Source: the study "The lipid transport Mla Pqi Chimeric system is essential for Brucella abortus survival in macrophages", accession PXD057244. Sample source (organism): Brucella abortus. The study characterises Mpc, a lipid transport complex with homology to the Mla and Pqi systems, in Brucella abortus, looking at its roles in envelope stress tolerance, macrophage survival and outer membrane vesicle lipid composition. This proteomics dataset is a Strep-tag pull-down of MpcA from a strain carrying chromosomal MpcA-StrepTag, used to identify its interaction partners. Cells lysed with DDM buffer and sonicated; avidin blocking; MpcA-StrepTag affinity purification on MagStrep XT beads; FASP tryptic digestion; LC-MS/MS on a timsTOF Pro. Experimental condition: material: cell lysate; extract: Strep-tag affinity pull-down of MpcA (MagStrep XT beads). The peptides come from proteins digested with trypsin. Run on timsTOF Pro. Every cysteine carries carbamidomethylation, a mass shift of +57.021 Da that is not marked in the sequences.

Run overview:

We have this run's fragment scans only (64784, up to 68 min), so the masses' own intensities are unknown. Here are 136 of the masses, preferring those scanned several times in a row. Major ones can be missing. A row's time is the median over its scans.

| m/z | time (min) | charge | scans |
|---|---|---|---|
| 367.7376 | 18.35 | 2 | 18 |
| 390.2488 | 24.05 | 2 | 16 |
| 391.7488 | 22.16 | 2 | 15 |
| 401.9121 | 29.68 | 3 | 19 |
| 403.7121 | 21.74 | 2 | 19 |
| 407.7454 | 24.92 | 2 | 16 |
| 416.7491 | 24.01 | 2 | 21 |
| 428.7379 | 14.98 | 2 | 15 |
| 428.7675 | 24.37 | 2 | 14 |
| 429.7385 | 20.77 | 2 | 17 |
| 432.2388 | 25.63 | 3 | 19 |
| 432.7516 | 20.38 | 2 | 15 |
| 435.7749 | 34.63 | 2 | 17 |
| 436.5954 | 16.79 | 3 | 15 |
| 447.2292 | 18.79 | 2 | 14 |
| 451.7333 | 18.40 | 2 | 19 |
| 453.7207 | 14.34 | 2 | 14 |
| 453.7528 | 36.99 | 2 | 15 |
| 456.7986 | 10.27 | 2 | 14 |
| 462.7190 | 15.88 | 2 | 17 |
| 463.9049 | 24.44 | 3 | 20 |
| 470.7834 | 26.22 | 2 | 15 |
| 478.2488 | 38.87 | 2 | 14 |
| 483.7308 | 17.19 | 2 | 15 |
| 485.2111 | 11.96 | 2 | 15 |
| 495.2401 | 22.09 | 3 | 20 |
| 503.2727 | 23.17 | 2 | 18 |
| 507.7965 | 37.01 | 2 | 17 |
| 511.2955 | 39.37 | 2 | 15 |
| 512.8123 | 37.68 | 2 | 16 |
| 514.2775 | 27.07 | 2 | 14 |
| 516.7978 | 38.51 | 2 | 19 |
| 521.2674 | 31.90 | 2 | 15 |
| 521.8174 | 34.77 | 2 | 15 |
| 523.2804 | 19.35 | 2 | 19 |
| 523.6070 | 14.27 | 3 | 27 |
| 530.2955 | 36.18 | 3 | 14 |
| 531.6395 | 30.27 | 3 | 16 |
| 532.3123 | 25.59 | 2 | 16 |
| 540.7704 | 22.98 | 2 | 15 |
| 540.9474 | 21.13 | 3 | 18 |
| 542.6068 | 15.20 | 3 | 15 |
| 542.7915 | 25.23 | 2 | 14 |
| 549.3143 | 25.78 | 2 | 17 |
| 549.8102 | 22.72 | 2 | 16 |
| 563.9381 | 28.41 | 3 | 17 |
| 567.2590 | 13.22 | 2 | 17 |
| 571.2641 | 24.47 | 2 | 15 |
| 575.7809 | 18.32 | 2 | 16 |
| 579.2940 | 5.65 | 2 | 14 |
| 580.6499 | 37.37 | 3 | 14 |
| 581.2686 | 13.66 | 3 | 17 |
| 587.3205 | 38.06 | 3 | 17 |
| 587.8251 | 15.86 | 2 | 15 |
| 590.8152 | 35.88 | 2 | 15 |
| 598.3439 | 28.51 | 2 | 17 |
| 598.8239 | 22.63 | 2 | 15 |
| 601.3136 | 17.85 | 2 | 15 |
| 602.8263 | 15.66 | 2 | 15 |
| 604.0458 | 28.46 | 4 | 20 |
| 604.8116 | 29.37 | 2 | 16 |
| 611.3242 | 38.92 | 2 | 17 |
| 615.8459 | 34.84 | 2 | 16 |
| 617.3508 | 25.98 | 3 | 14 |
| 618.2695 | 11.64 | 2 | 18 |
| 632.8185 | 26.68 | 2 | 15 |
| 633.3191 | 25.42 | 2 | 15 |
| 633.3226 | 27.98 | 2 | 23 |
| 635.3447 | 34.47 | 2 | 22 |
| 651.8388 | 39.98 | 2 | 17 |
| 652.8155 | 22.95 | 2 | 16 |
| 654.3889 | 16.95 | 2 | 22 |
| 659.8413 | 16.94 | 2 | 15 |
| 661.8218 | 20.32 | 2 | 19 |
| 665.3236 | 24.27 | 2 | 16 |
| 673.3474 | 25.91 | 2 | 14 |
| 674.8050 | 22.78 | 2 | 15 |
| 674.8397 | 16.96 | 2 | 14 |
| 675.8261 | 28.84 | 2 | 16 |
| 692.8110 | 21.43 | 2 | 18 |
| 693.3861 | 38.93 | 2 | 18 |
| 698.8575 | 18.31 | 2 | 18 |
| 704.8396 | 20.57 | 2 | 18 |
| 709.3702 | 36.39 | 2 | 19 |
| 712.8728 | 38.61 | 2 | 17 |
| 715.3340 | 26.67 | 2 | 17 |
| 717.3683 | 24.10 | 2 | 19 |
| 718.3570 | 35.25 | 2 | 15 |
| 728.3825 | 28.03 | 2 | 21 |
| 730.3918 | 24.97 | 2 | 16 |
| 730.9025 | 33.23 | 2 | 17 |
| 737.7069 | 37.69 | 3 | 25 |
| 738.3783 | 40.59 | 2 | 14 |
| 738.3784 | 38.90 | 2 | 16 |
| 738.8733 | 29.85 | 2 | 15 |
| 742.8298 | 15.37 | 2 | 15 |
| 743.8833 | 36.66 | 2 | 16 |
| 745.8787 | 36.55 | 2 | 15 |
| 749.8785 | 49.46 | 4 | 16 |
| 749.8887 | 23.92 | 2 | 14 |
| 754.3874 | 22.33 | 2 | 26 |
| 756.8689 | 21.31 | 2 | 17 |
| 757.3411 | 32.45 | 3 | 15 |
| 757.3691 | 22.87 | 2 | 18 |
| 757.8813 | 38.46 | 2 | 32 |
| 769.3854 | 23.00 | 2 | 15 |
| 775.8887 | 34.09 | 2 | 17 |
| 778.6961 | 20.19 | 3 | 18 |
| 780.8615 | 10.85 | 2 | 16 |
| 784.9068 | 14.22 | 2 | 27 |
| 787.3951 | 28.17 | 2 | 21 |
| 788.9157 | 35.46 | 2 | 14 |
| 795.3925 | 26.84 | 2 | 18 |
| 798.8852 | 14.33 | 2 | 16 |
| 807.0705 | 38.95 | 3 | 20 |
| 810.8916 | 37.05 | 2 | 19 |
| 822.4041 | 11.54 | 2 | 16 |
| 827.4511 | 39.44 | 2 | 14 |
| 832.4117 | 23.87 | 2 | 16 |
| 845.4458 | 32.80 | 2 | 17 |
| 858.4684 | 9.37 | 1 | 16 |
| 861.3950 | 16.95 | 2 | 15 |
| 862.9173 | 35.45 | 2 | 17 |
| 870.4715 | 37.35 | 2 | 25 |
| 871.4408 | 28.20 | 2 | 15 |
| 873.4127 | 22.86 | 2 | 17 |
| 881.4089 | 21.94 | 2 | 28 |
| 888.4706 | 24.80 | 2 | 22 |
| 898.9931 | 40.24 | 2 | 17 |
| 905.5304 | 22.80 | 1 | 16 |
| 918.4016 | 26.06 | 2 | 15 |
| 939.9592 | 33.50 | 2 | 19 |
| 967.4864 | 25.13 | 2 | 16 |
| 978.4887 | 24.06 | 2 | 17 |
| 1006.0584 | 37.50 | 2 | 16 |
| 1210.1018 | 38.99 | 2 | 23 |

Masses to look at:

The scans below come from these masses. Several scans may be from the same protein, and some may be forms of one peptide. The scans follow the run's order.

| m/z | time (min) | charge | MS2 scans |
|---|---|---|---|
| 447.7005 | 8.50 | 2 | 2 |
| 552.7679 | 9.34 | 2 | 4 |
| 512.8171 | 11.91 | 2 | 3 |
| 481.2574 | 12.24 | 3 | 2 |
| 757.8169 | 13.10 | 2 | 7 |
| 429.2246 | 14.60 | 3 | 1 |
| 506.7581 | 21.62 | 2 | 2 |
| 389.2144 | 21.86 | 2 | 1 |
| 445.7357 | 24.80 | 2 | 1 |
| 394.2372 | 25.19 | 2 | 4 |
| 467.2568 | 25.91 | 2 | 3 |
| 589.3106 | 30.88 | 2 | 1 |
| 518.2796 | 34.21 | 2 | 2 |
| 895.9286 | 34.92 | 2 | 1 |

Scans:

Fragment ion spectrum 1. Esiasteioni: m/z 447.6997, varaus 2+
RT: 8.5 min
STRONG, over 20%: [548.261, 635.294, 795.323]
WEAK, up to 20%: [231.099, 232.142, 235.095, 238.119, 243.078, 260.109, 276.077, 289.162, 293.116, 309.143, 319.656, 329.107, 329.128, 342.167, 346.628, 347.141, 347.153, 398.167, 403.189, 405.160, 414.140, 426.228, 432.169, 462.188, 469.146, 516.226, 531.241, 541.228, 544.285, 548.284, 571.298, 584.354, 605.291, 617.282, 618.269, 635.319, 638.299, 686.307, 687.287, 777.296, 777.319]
Assigned peaks: 232.142 = y2 +GR, 289.162 = y3 +G, 548.261 = y5 +VC, 635.294 = y6 +S, 795.323 = y7 +C, 398.167 = y7++, 260.109 = b2 +VC, 347.141 = b3 +S, 432.169 = y4-NH3, 531.241 = y5-NH3, 617.282 = y6-H2O, 618.269 = y6-NH3, 309.143 = y6-H2O++, 777.319 = y7-H2O, 329.128 = b3-H2O
Call: VCSVCGGR, probability 99%
Source protein: Transcriptional repressor NrdR (nrdR, Q57DY4)

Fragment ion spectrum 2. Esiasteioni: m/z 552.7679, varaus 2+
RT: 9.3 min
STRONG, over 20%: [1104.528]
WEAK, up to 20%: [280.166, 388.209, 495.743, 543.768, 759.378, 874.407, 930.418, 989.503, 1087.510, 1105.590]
Assigned peaks: 280.166 = y4++, 388.209 = y6++ +SE, 989.503 = y8 +VD, 930.418 = b8, 543.768 = precursor-H2O++, 1104.528 = precursor
Call: DVDSERVER, probability 90%
Source protein: Transcriptional repressor NrdR (nrdR, Q57DY4)

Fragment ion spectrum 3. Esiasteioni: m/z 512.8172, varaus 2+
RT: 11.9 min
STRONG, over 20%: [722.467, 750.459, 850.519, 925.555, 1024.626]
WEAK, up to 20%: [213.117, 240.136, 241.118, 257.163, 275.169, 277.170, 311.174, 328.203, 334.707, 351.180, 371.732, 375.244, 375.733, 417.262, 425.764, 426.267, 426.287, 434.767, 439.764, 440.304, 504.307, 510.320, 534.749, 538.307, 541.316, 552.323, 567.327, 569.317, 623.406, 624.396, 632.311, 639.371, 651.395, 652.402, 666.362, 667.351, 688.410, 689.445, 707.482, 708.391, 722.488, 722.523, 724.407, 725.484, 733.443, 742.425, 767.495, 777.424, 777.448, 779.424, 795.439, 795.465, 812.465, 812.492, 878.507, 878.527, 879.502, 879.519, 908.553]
Assigned peaks: 275.169 = y2 +QK, 812.465 = y7, 925.555 = y8 +L, 440.304 = b4, 651.395 = b6 +PN, 750.459 = b7 +V, 375.733 = b7++, 878.527 = b8 +Q, 439.764 = b8++, 724.407 = y6-NH3, 795.439 = y7-NH3, 733.443 = b7-NH3, 722.467 = a7, 850.519 = a8, 504.307 = precursor-NH3++, 1024.626 = precursor
Call: VLARPNVQK, probability 99%
Source protein: Hypothetical glutathione S-transferase (BruAb2_0232, Q579L4)

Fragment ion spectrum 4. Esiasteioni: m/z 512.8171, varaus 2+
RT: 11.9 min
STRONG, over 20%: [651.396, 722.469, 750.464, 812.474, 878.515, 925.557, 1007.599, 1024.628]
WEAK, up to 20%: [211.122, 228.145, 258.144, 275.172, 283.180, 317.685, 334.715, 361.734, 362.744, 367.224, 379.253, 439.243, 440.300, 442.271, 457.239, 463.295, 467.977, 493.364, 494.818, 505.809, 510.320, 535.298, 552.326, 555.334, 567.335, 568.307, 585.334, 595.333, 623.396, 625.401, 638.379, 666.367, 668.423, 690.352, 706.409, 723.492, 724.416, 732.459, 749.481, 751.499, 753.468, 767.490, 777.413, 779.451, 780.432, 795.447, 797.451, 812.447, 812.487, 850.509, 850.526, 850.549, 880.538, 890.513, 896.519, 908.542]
Same precursor as scan 3 and at about the same time. Recurring here: scan 3's b4, b6, b7, b8, y2, y7 and y8.
Assigned peaks: 275.172 = y2 +QK, 585.334 = y5 +PNV, 812.474 = y7 +AR, 925.557 = y8 +L, 440.300 = b4, 651.396 = b6 +PN, 750.464 = b7 +V, 878.515 = b8 +Q, 258.144 = y2-NH3, 568.307 = y5-NH3, 724.416 = y6-NH3, 795.447 = y7-NH3, 908.542 = y8-NH3, 317.685 = b6-NH3++, 732.459 = b7-H2O, 367.224 = b7-NH3++, 623.396 = a6, 722.469 = a7, 850.526 = a8, 1024.628 = precursor, 439.243 = internal ARPN
Call: VLARPNVQK, probability 99%
Source protein: Hypothetical glutathione S-transferase (BruAb2_0232, Q579L4)

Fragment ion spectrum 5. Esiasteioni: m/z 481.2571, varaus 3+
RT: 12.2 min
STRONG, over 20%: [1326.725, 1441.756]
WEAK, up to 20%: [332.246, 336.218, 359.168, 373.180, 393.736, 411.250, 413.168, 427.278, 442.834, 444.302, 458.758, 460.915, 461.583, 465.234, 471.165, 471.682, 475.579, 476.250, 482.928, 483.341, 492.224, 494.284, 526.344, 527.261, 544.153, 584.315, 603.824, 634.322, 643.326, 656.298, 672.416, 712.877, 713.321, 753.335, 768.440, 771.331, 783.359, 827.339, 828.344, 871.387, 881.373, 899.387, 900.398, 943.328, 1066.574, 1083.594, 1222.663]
Assigned peaks: 444.302 = y3 +IRR, 336.218 = y6++ +GAV, 393.736 = y7++ +D, 1083.594 = y10 +PAE, 1326.725 = y12 +SR, 359.168 = b3 +DSR, 527.261 = b5 +PA, 656.298 = b6 +E, 771.331 = b7 +D, 828.344 = b8 +G, 899.387 = b9 +A, 634.322 = b12++ +VIR, 427.278 = y3-NH3, 526.344 = y4-NH3, 768.440 = y7-H2O, 1066.574 = y10-NH3, 1222.663 = y11-NH3, 881.373 = b9-H2O, 871.387 = a9, 475.579 = precursor-NH3+++, 1441.756 = precursor, 413.168 = internal PAED
Call: DSRPAEDGAVIRR, probability 99%
Source protein: Transcriptional repressor NrdR (nrdR, Q57DY4)

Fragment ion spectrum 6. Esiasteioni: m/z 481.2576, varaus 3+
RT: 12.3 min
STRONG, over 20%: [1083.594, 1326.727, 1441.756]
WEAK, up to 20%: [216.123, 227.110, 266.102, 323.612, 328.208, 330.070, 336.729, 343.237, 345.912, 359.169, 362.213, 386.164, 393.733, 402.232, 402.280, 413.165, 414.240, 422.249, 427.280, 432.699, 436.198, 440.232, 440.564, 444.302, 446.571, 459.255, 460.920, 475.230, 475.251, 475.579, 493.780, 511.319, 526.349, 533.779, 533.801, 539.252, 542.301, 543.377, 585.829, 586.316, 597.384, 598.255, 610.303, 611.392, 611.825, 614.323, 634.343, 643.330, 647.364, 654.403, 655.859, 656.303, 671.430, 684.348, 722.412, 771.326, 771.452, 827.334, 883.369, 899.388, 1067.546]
The same precursor as scan 5 and at about the same time. Shared peaks include scan 5's b3, b6, b7, b9, y3, y7++, y10 and y12.
Assigned peaks: 444.302 = y3 +IRR, 543.377 = y4 +V, 671.430 = y6 +GA, 393.733 = y7++ +D, 493.780 = y9++ +AE, 1083.594 = y10 +P, 542.301 = y10++, 1326.727 = y12 +SR, 359.169 = b3 +DSR, 656.303 = b6 +PAE, 771.326 = b7 +D, 386.164 = b7++, 899.388 = b9 +GA, 427.280 = y3-NH3, 526.349 = y4-NH3, 597.384 = y5-NH3, 654.403 = y6-NH3, 533.779 = y10-NH3++, 475.251 = precursor-H2O+++, 475.579 = precursor-NH3+++, 1441.756 = precursor, 413.165 = internal PAED
Call: DSRPAEDGAVIRR, probability 99%
Source protein: Transcriptional repressor NrdR (nrdR, Q57DY4)

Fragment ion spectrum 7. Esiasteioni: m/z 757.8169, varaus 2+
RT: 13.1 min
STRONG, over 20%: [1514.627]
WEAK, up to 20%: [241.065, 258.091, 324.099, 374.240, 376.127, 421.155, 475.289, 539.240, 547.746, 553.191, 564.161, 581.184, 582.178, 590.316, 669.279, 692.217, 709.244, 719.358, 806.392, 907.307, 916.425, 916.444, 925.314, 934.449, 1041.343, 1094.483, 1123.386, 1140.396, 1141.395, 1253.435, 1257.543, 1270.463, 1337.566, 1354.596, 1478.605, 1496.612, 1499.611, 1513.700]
Assigned peaks: 374.240 = y3 +QVK, 475.289 = y4 +T, 590.316 = y5 +D, 719.358 = y6 +E, 806.392 = y7 +S, 934.449 = y8 +Q, 1094.483 = y9 +C, 547.746 = y9++, 1257.543 = y10 +Y, 1354.596 = y11 +P, 258.091 = b2 +CP, 421.155 = b3 +Y, 581.184 = b4 +C, 709.244 = b5 +Q, 925.314 = b7 +SE, 1141.395 = b9 +DT, 916.444 = y8-H2O, 1337.566 = y11-NH3, 692.217 = b5-NH3, 907.307 = b7-H2O, 1123.386 = b9-H2O, 553.191 = a4, 1514.627 = precursor, 324.099 = internal YC, 376.127 = internal CQS
Call: CPYCQSEDTQVK, probability 99%
Source protein: Transcriptional repressor NrdR (nrdR, Q57DY4)

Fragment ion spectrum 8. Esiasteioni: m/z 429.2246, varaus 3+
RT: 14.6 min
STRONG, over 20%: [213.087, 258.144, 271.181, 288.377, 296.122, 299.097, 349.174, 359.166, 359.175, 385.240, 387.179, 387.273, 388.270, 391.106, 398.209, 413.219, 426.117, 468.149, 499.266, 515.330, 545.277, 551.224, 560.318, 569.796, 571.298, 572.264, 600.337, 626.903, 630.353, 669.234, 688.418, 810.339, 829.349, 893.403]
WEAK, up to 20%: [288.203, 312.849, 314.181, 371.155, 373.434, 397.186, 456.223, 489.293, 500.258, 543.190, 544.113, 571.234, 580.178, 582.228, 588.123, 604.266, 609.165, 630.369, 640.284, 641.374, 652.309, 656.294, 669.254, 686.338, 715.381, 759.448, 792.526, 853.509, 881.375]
Against scan 5, this peptide measures about 156.10 Da lighter. The peaks in common include scan 5's b3 and b6. Moved by the same mass: scan 5's y3 to 288.203 (y2 here).
Assigned peaks: 288.203 = y2 +IR, 387.273 = y3 +V, 515.330 = y5 +GA, 630.353 = y6 +D, 359.166 = b3 +DSR, 456.223 = b4 +P, 656.294 = b6 +AE, 271.181 = y2-NH3, 810.339 = b8-H2O, 881.375 = b9-H2O
Call: DSRPAEDGAVIR, probability 98%
Source protein: Transcriptional repressor NrdR (nrdR, Q57DY4)

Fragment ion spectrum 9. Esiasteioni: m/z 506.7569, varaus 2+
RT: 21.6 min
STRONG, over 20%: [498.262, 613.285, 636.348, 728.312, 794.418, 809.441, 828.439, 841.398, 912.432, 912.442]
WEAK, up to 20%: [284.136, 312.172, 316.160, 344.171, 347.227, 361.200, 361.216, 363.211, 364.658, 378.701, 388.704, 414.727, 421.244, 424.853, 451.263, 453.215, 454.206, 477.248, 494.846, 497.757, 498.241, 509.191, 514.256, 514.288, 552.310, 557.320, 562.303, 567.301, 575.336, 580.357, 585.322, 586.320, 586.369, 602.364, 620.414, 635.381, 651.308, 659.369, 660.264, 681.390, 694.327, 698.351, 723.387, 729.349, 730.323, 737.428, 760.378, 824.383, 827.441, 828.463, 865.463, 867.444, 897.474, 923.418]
Assigned peaks: no assignments
Call: none found
Some peaks fit a peptide that may have been co-isolated: VAIDDHWR (2+, m/z 506.25): 361.200 = y2, 613.285 = y4, 651.308 = b6, 728.312 = y5, 841.398 = y6, 912.432 = y7

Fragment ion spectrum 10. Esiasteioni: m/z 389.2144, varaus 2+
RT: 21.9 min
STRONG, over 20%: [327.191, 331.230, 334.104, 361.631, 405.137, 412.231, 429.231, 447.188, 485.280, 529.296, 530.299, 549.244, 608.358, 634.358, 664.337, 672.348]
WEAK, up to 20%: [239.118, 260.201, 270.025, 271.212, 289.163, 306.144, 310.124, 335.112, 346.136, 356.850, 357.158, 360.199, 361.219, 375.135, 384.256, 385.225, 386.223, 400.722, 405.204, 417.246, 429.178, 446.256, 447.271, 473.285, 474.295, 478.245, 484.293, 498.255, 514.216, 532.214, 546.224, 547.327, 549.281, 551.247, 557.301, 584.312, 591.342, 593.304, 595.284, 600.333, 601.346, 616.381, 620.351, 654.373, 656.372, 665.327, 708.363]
Assigned peaks: 260.201 = y2 +LK, 331.230 = y3 +A, 446.256 = y4 +D, 593.304 = y5 +M(+15.99), 664.337 = y6 +A, 447.188 = b4, 429.231 = y4-NH3, 529.296 = y5-CH4SO, 600.333 = y6-CH4SO, 429.178 = b4-H2O
Call: LAM(+15.99)DALK, probability 75%
Source protein: Transcriptional repressor NrdR (nrdR, Q57DY4), if the peptide is right

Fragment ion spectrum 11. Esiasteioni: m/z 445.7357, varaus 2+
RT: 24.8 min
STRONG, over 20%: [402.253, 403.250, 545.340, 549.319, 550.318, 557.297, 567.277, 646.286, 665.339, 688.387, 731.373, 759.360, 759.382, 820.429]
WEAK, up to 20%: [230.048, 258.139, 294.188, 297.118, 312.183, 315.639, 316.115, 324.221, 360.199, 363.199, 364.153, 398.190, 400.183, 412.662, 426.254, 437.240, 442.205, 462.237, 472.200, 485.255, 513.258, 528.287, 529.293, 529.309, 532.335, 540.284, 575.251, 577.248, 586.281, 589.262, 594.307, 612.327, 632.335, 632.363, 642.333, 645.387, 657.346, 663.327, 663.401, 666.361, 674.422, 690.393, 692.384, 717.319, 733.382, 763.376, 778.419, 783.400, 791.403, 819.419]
Assigned peaks: 688.387 = y6, 819.419 = y7 +M, 589.262 = b5, 646.286 = b6 +G, 759.360 = b7 +L, 442.205 = b4-H2O, 731.373 = a7
Call: AMKEEGLI, probability 99%
Source protein: Hypothetical glutathione S-transferase (BruAb2_0232, Q579L4)

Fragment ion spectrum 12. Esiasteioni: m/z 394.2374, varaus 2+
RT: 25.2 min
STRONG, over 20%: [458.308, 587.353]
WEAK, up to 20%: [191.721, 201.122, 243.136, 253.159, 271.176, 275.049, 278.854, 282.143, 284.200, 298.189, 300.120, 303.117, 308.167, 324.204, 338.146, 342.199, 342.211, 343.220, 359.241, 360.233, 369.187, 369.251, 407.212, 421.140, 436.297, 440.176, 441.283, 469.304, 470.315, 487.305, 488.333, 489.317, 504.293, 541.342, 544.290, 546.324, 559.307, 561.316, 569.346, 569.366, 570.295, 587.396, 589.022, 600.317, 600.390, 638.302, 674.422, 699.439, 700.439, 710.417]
Assigned peaks: 359.241 = y3 +ALR, 458.308 = y4 +V, 587.353 = y5 +E, 700.439 = y6 +I, 201.122 = b2 +SI, 271.176 = y2-NH3, 342.211 = y3-NH3, 441.283 = y4-NH3, 569.346 = y5-H2O, 243.136 = internal IE, 284.200 = internal VAL
Call: SIEVALR, probability 98%
Source protein: Transcriptional repressor NrdR (nrdR, Q57DY4)

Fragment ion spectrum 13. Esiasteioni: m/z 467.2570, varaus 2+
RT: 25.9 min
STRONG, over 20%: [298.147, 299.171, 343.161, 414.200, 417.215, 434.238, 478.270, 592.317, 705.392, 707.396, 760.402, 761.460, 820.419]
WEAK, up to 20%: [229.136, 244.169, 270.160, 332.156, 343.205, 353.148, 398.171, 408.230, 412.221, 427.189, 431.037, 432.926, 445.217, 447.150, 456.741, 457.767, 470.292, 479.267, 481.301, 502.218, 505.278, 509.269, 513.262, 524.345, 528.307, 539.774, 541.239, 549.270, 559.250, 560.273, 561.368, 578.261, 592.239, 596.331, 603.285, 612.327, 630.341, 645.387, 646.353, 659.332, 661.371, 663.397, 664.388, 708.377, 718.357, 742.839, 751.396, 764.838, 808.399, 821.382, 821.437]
Assigned peaks: 244.169 = y2 +PK, 478.270 = y4 +AY, 592.317 = y5 +N, 705.392 = y6 +L, 820.419 = y7 +D, 509.269 = b5-H2O
Call: LDLNAYPK, probability 99%
Source protein: Hypothetical glutathione S-transferase (BruAb2_0232, Q579L4)

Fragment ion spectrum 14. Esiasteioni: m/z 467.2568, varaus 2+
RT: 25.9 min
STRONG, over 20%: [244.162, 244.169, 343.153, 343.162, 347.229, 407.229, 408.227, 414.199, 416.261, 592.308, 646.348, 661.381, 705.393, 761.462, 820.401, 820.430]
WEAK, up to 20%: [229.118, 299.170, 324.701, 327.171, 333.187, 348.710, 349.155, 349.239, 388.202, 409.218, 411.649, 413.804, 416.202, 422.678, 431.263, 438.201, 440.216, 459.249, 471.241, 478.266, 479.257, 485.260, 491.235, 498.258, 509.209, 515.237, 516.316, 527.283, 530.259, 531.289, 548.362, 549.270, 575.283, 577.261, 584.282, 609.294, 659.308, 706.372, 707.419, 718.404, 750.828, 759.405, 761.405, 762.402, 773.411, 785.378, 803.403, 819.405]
The same precursor as scan 13 and at about the same time. The peaks in common include that scan's y2, y4, y5 and y6.
Assigned peaks: 244.162 = y2 +PK, 407.229 = y3 +Y, 478.266 = y4 +A, 592.308 = y5 +N, 705.393 = y6 +L, 229.118 = b2 +LD, 527.283 = b5 +LNA, 575.283 = y5-NH3, 299.170 = internal LNA, 343.162 = internal DLN, 414.199 = internal DLNA
Call: LDLNAYPK, probability 99%
Source protein: Hypothetical glutathione S-transferase (BruAb2_0232, Q579L4)

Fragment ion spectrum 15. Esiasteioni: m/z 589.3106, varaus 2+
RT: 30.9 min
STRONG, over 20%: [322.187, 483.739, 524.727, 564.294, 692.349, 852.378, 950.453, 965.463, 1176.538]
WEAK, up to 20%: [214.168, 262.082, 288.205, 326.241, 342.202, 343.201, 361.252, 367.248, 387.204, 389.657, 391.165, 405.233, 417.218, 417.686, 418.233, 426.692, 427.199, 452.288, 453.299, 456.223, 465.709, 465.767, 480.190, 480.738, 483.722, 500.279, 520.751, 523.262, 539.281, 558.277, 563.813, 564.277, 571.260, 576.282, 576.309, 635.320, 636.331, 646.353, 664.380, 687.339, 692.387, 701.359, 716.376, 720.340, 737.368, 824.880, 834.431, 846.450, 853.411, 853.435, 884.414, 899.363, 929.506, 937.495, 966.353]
Assigned peaks: 417.218 = y4, 564.294 = y5 +F, 635.320 = y6 +A, 692.349 = y7 +G, 852.378 = y8 +C, 426.692 = y8++, 965.463 = y9 +L, 326.241 = b3 +VIL, 387.204 = internal ILC
Call: VILCGAFGGQR, probability 99%
Source protein: Thiamine diphosphokinase (BruAb1_1741, Q57BC5)

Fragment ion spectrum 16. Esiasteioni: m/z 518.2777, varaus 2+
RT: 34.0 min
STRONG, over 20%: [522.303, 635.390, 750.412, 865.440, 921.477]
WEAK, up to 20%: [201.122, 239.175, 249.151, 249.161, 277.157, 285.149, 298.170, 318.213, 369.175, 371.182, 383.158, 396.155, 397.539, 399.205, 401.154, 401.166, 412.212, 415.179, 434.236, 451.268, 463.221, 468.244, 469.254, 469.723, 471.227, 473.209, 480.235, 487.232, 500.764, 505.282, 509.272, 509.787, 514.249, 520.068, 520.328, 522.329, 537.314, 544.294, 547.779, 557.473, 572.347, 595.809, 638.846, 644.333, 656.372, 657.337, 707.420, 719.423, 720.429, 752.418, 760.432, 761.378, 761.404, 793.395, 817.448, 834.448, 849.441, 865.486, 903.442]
Assigned peaks: 451.268 = y3 +YIR, 522.303 = y4 +A, 635.390 = y5 +I, 750.412 = y6 +D, 865.440 = y7 +D, 401.166 = b4, 514.249 = b5 +I, 434.236 = y3-NH3, 505.282 = y4-NH3, 383.158 = b4-H2O, 509.272 = precursor-H2O++, 249.161 = internal YI-CO, 277.157 = internal YI, 415.179 = internal DDIA
Call: GIDDIAYIR, probability 99%
Source protein: Transcriptional repressor NrdR (nrdR, Q57DY4)
Further peaks fit a co-eluting peptide: LSDFGVQLR (2+, m/z 517.79): 201.122 = b2, 463.221 = b4, 572.347 = y5, 719.423 = y6, 834.448 = y7, 921.477 = y8

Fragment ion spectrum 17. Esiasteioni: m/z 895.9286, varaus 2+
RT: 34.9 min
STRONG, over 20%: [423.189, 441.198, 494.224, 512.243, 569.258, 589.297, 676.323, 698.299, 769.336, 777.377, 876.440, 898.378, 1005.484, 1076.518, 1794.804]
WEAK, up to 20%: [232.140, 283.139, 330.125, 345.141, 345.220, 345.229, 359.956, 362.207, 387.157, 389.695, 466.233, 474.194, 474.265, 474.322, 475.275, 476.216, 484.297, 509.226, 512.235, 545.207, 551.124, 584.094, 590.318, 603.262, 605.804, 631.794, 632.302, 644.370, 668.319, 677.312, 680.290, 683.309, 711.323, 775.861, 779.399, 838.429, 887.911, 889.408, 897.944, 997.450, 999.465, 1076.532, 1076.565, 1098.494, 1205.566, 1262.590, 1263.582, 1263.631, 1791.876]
Assigned peaks: 232.140 = y2 +GR, 345.220 = y3 +I, 474.265 = y4 +E, 589.297 = y5 +D, 676.323 = y6 +S, 777.377 = y7 +T, 876.440 = y8 +V, 1005.484 = y9 +E, 1076.518 = y10 +A, 1205.566 = y11 +E, 1262.590 = y12 +G, 631.794 = y12++, 441.198 = b4-NH3, 512.235 = b5-NH3, 569.258 = b6-NH3, 698.299 = b7-NH3, 769.336 = b8-NH3, 898.378 = b9-NH3, 997.450 = b10-NH3, 1098.494 = b11-NH3, 345.141 = internal ESAG
Call: QLESAGEAEVTSDEIGR, probability 99%
Source protein: Transcriptional repressor NrdR (nrdR, Q57DY4)

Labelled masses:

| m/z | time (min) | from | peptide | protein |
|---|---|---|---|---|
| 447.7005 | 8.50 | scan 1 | VCSVCGGR | nrdR |
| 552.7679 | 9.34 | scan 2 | DVDSERVER | nrdR |
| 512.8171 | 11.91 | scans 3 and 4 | VLARPNVQK | Hypothetical glutathione S-transferase (Q579L4) |
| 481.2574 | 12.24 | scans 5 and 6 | DSRPAEDGAVIRR | nrdR |
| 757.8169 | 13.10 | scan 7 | CPYCQSEDTQVK | nrdR |
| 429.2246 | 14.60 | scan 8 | DSRPAEDGAVIR | nrdR |
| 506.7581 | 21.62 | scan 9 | no label | - |
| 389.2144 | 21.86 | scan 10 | LAM(+15.99)DALK (uncertain) | nrdR, if the peptide is right |
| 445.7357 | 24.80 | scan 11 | AMKEEGLI | Hypothetical glutathione S-transferase (Q579L4) |
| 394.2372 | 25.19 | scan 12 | SIEVALR | nrdR |
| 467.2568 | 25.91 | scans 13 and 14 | LDLNAYPK | Hypothetical glutathione S-transferase (Q579L4) |
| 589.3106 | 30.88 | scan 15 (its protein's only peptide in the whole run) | VILCGAFGGQR | Thiamine diphosphokinase (Q57BC5) (rests on one peptide) |
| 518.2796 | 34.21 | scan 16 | GIDDIAYIR | nrdR |
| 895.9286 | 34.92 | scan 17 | QLESAGEAEVTSDEIGR | nrdR |

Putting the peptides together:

- Scans 1, 2, 5, 6, 7, 8, 12, 16 and 17: 8 peptides of Transcriptional repressor NrdR (nrdR, Q57DY4). These scans cover residues 3-27, 30-37, 69-75, 78-86, 94-110 and 118-126 of its 158 residues. Scan 10 may belong here too.
- Scans 3, 4, 11, 13 and 14: 3 peptides of Hypothetical glutathione S-transferase (BruAb2_0232, Q579L4). These scans cover residues 170-177 and 185-201 of its 201 residues.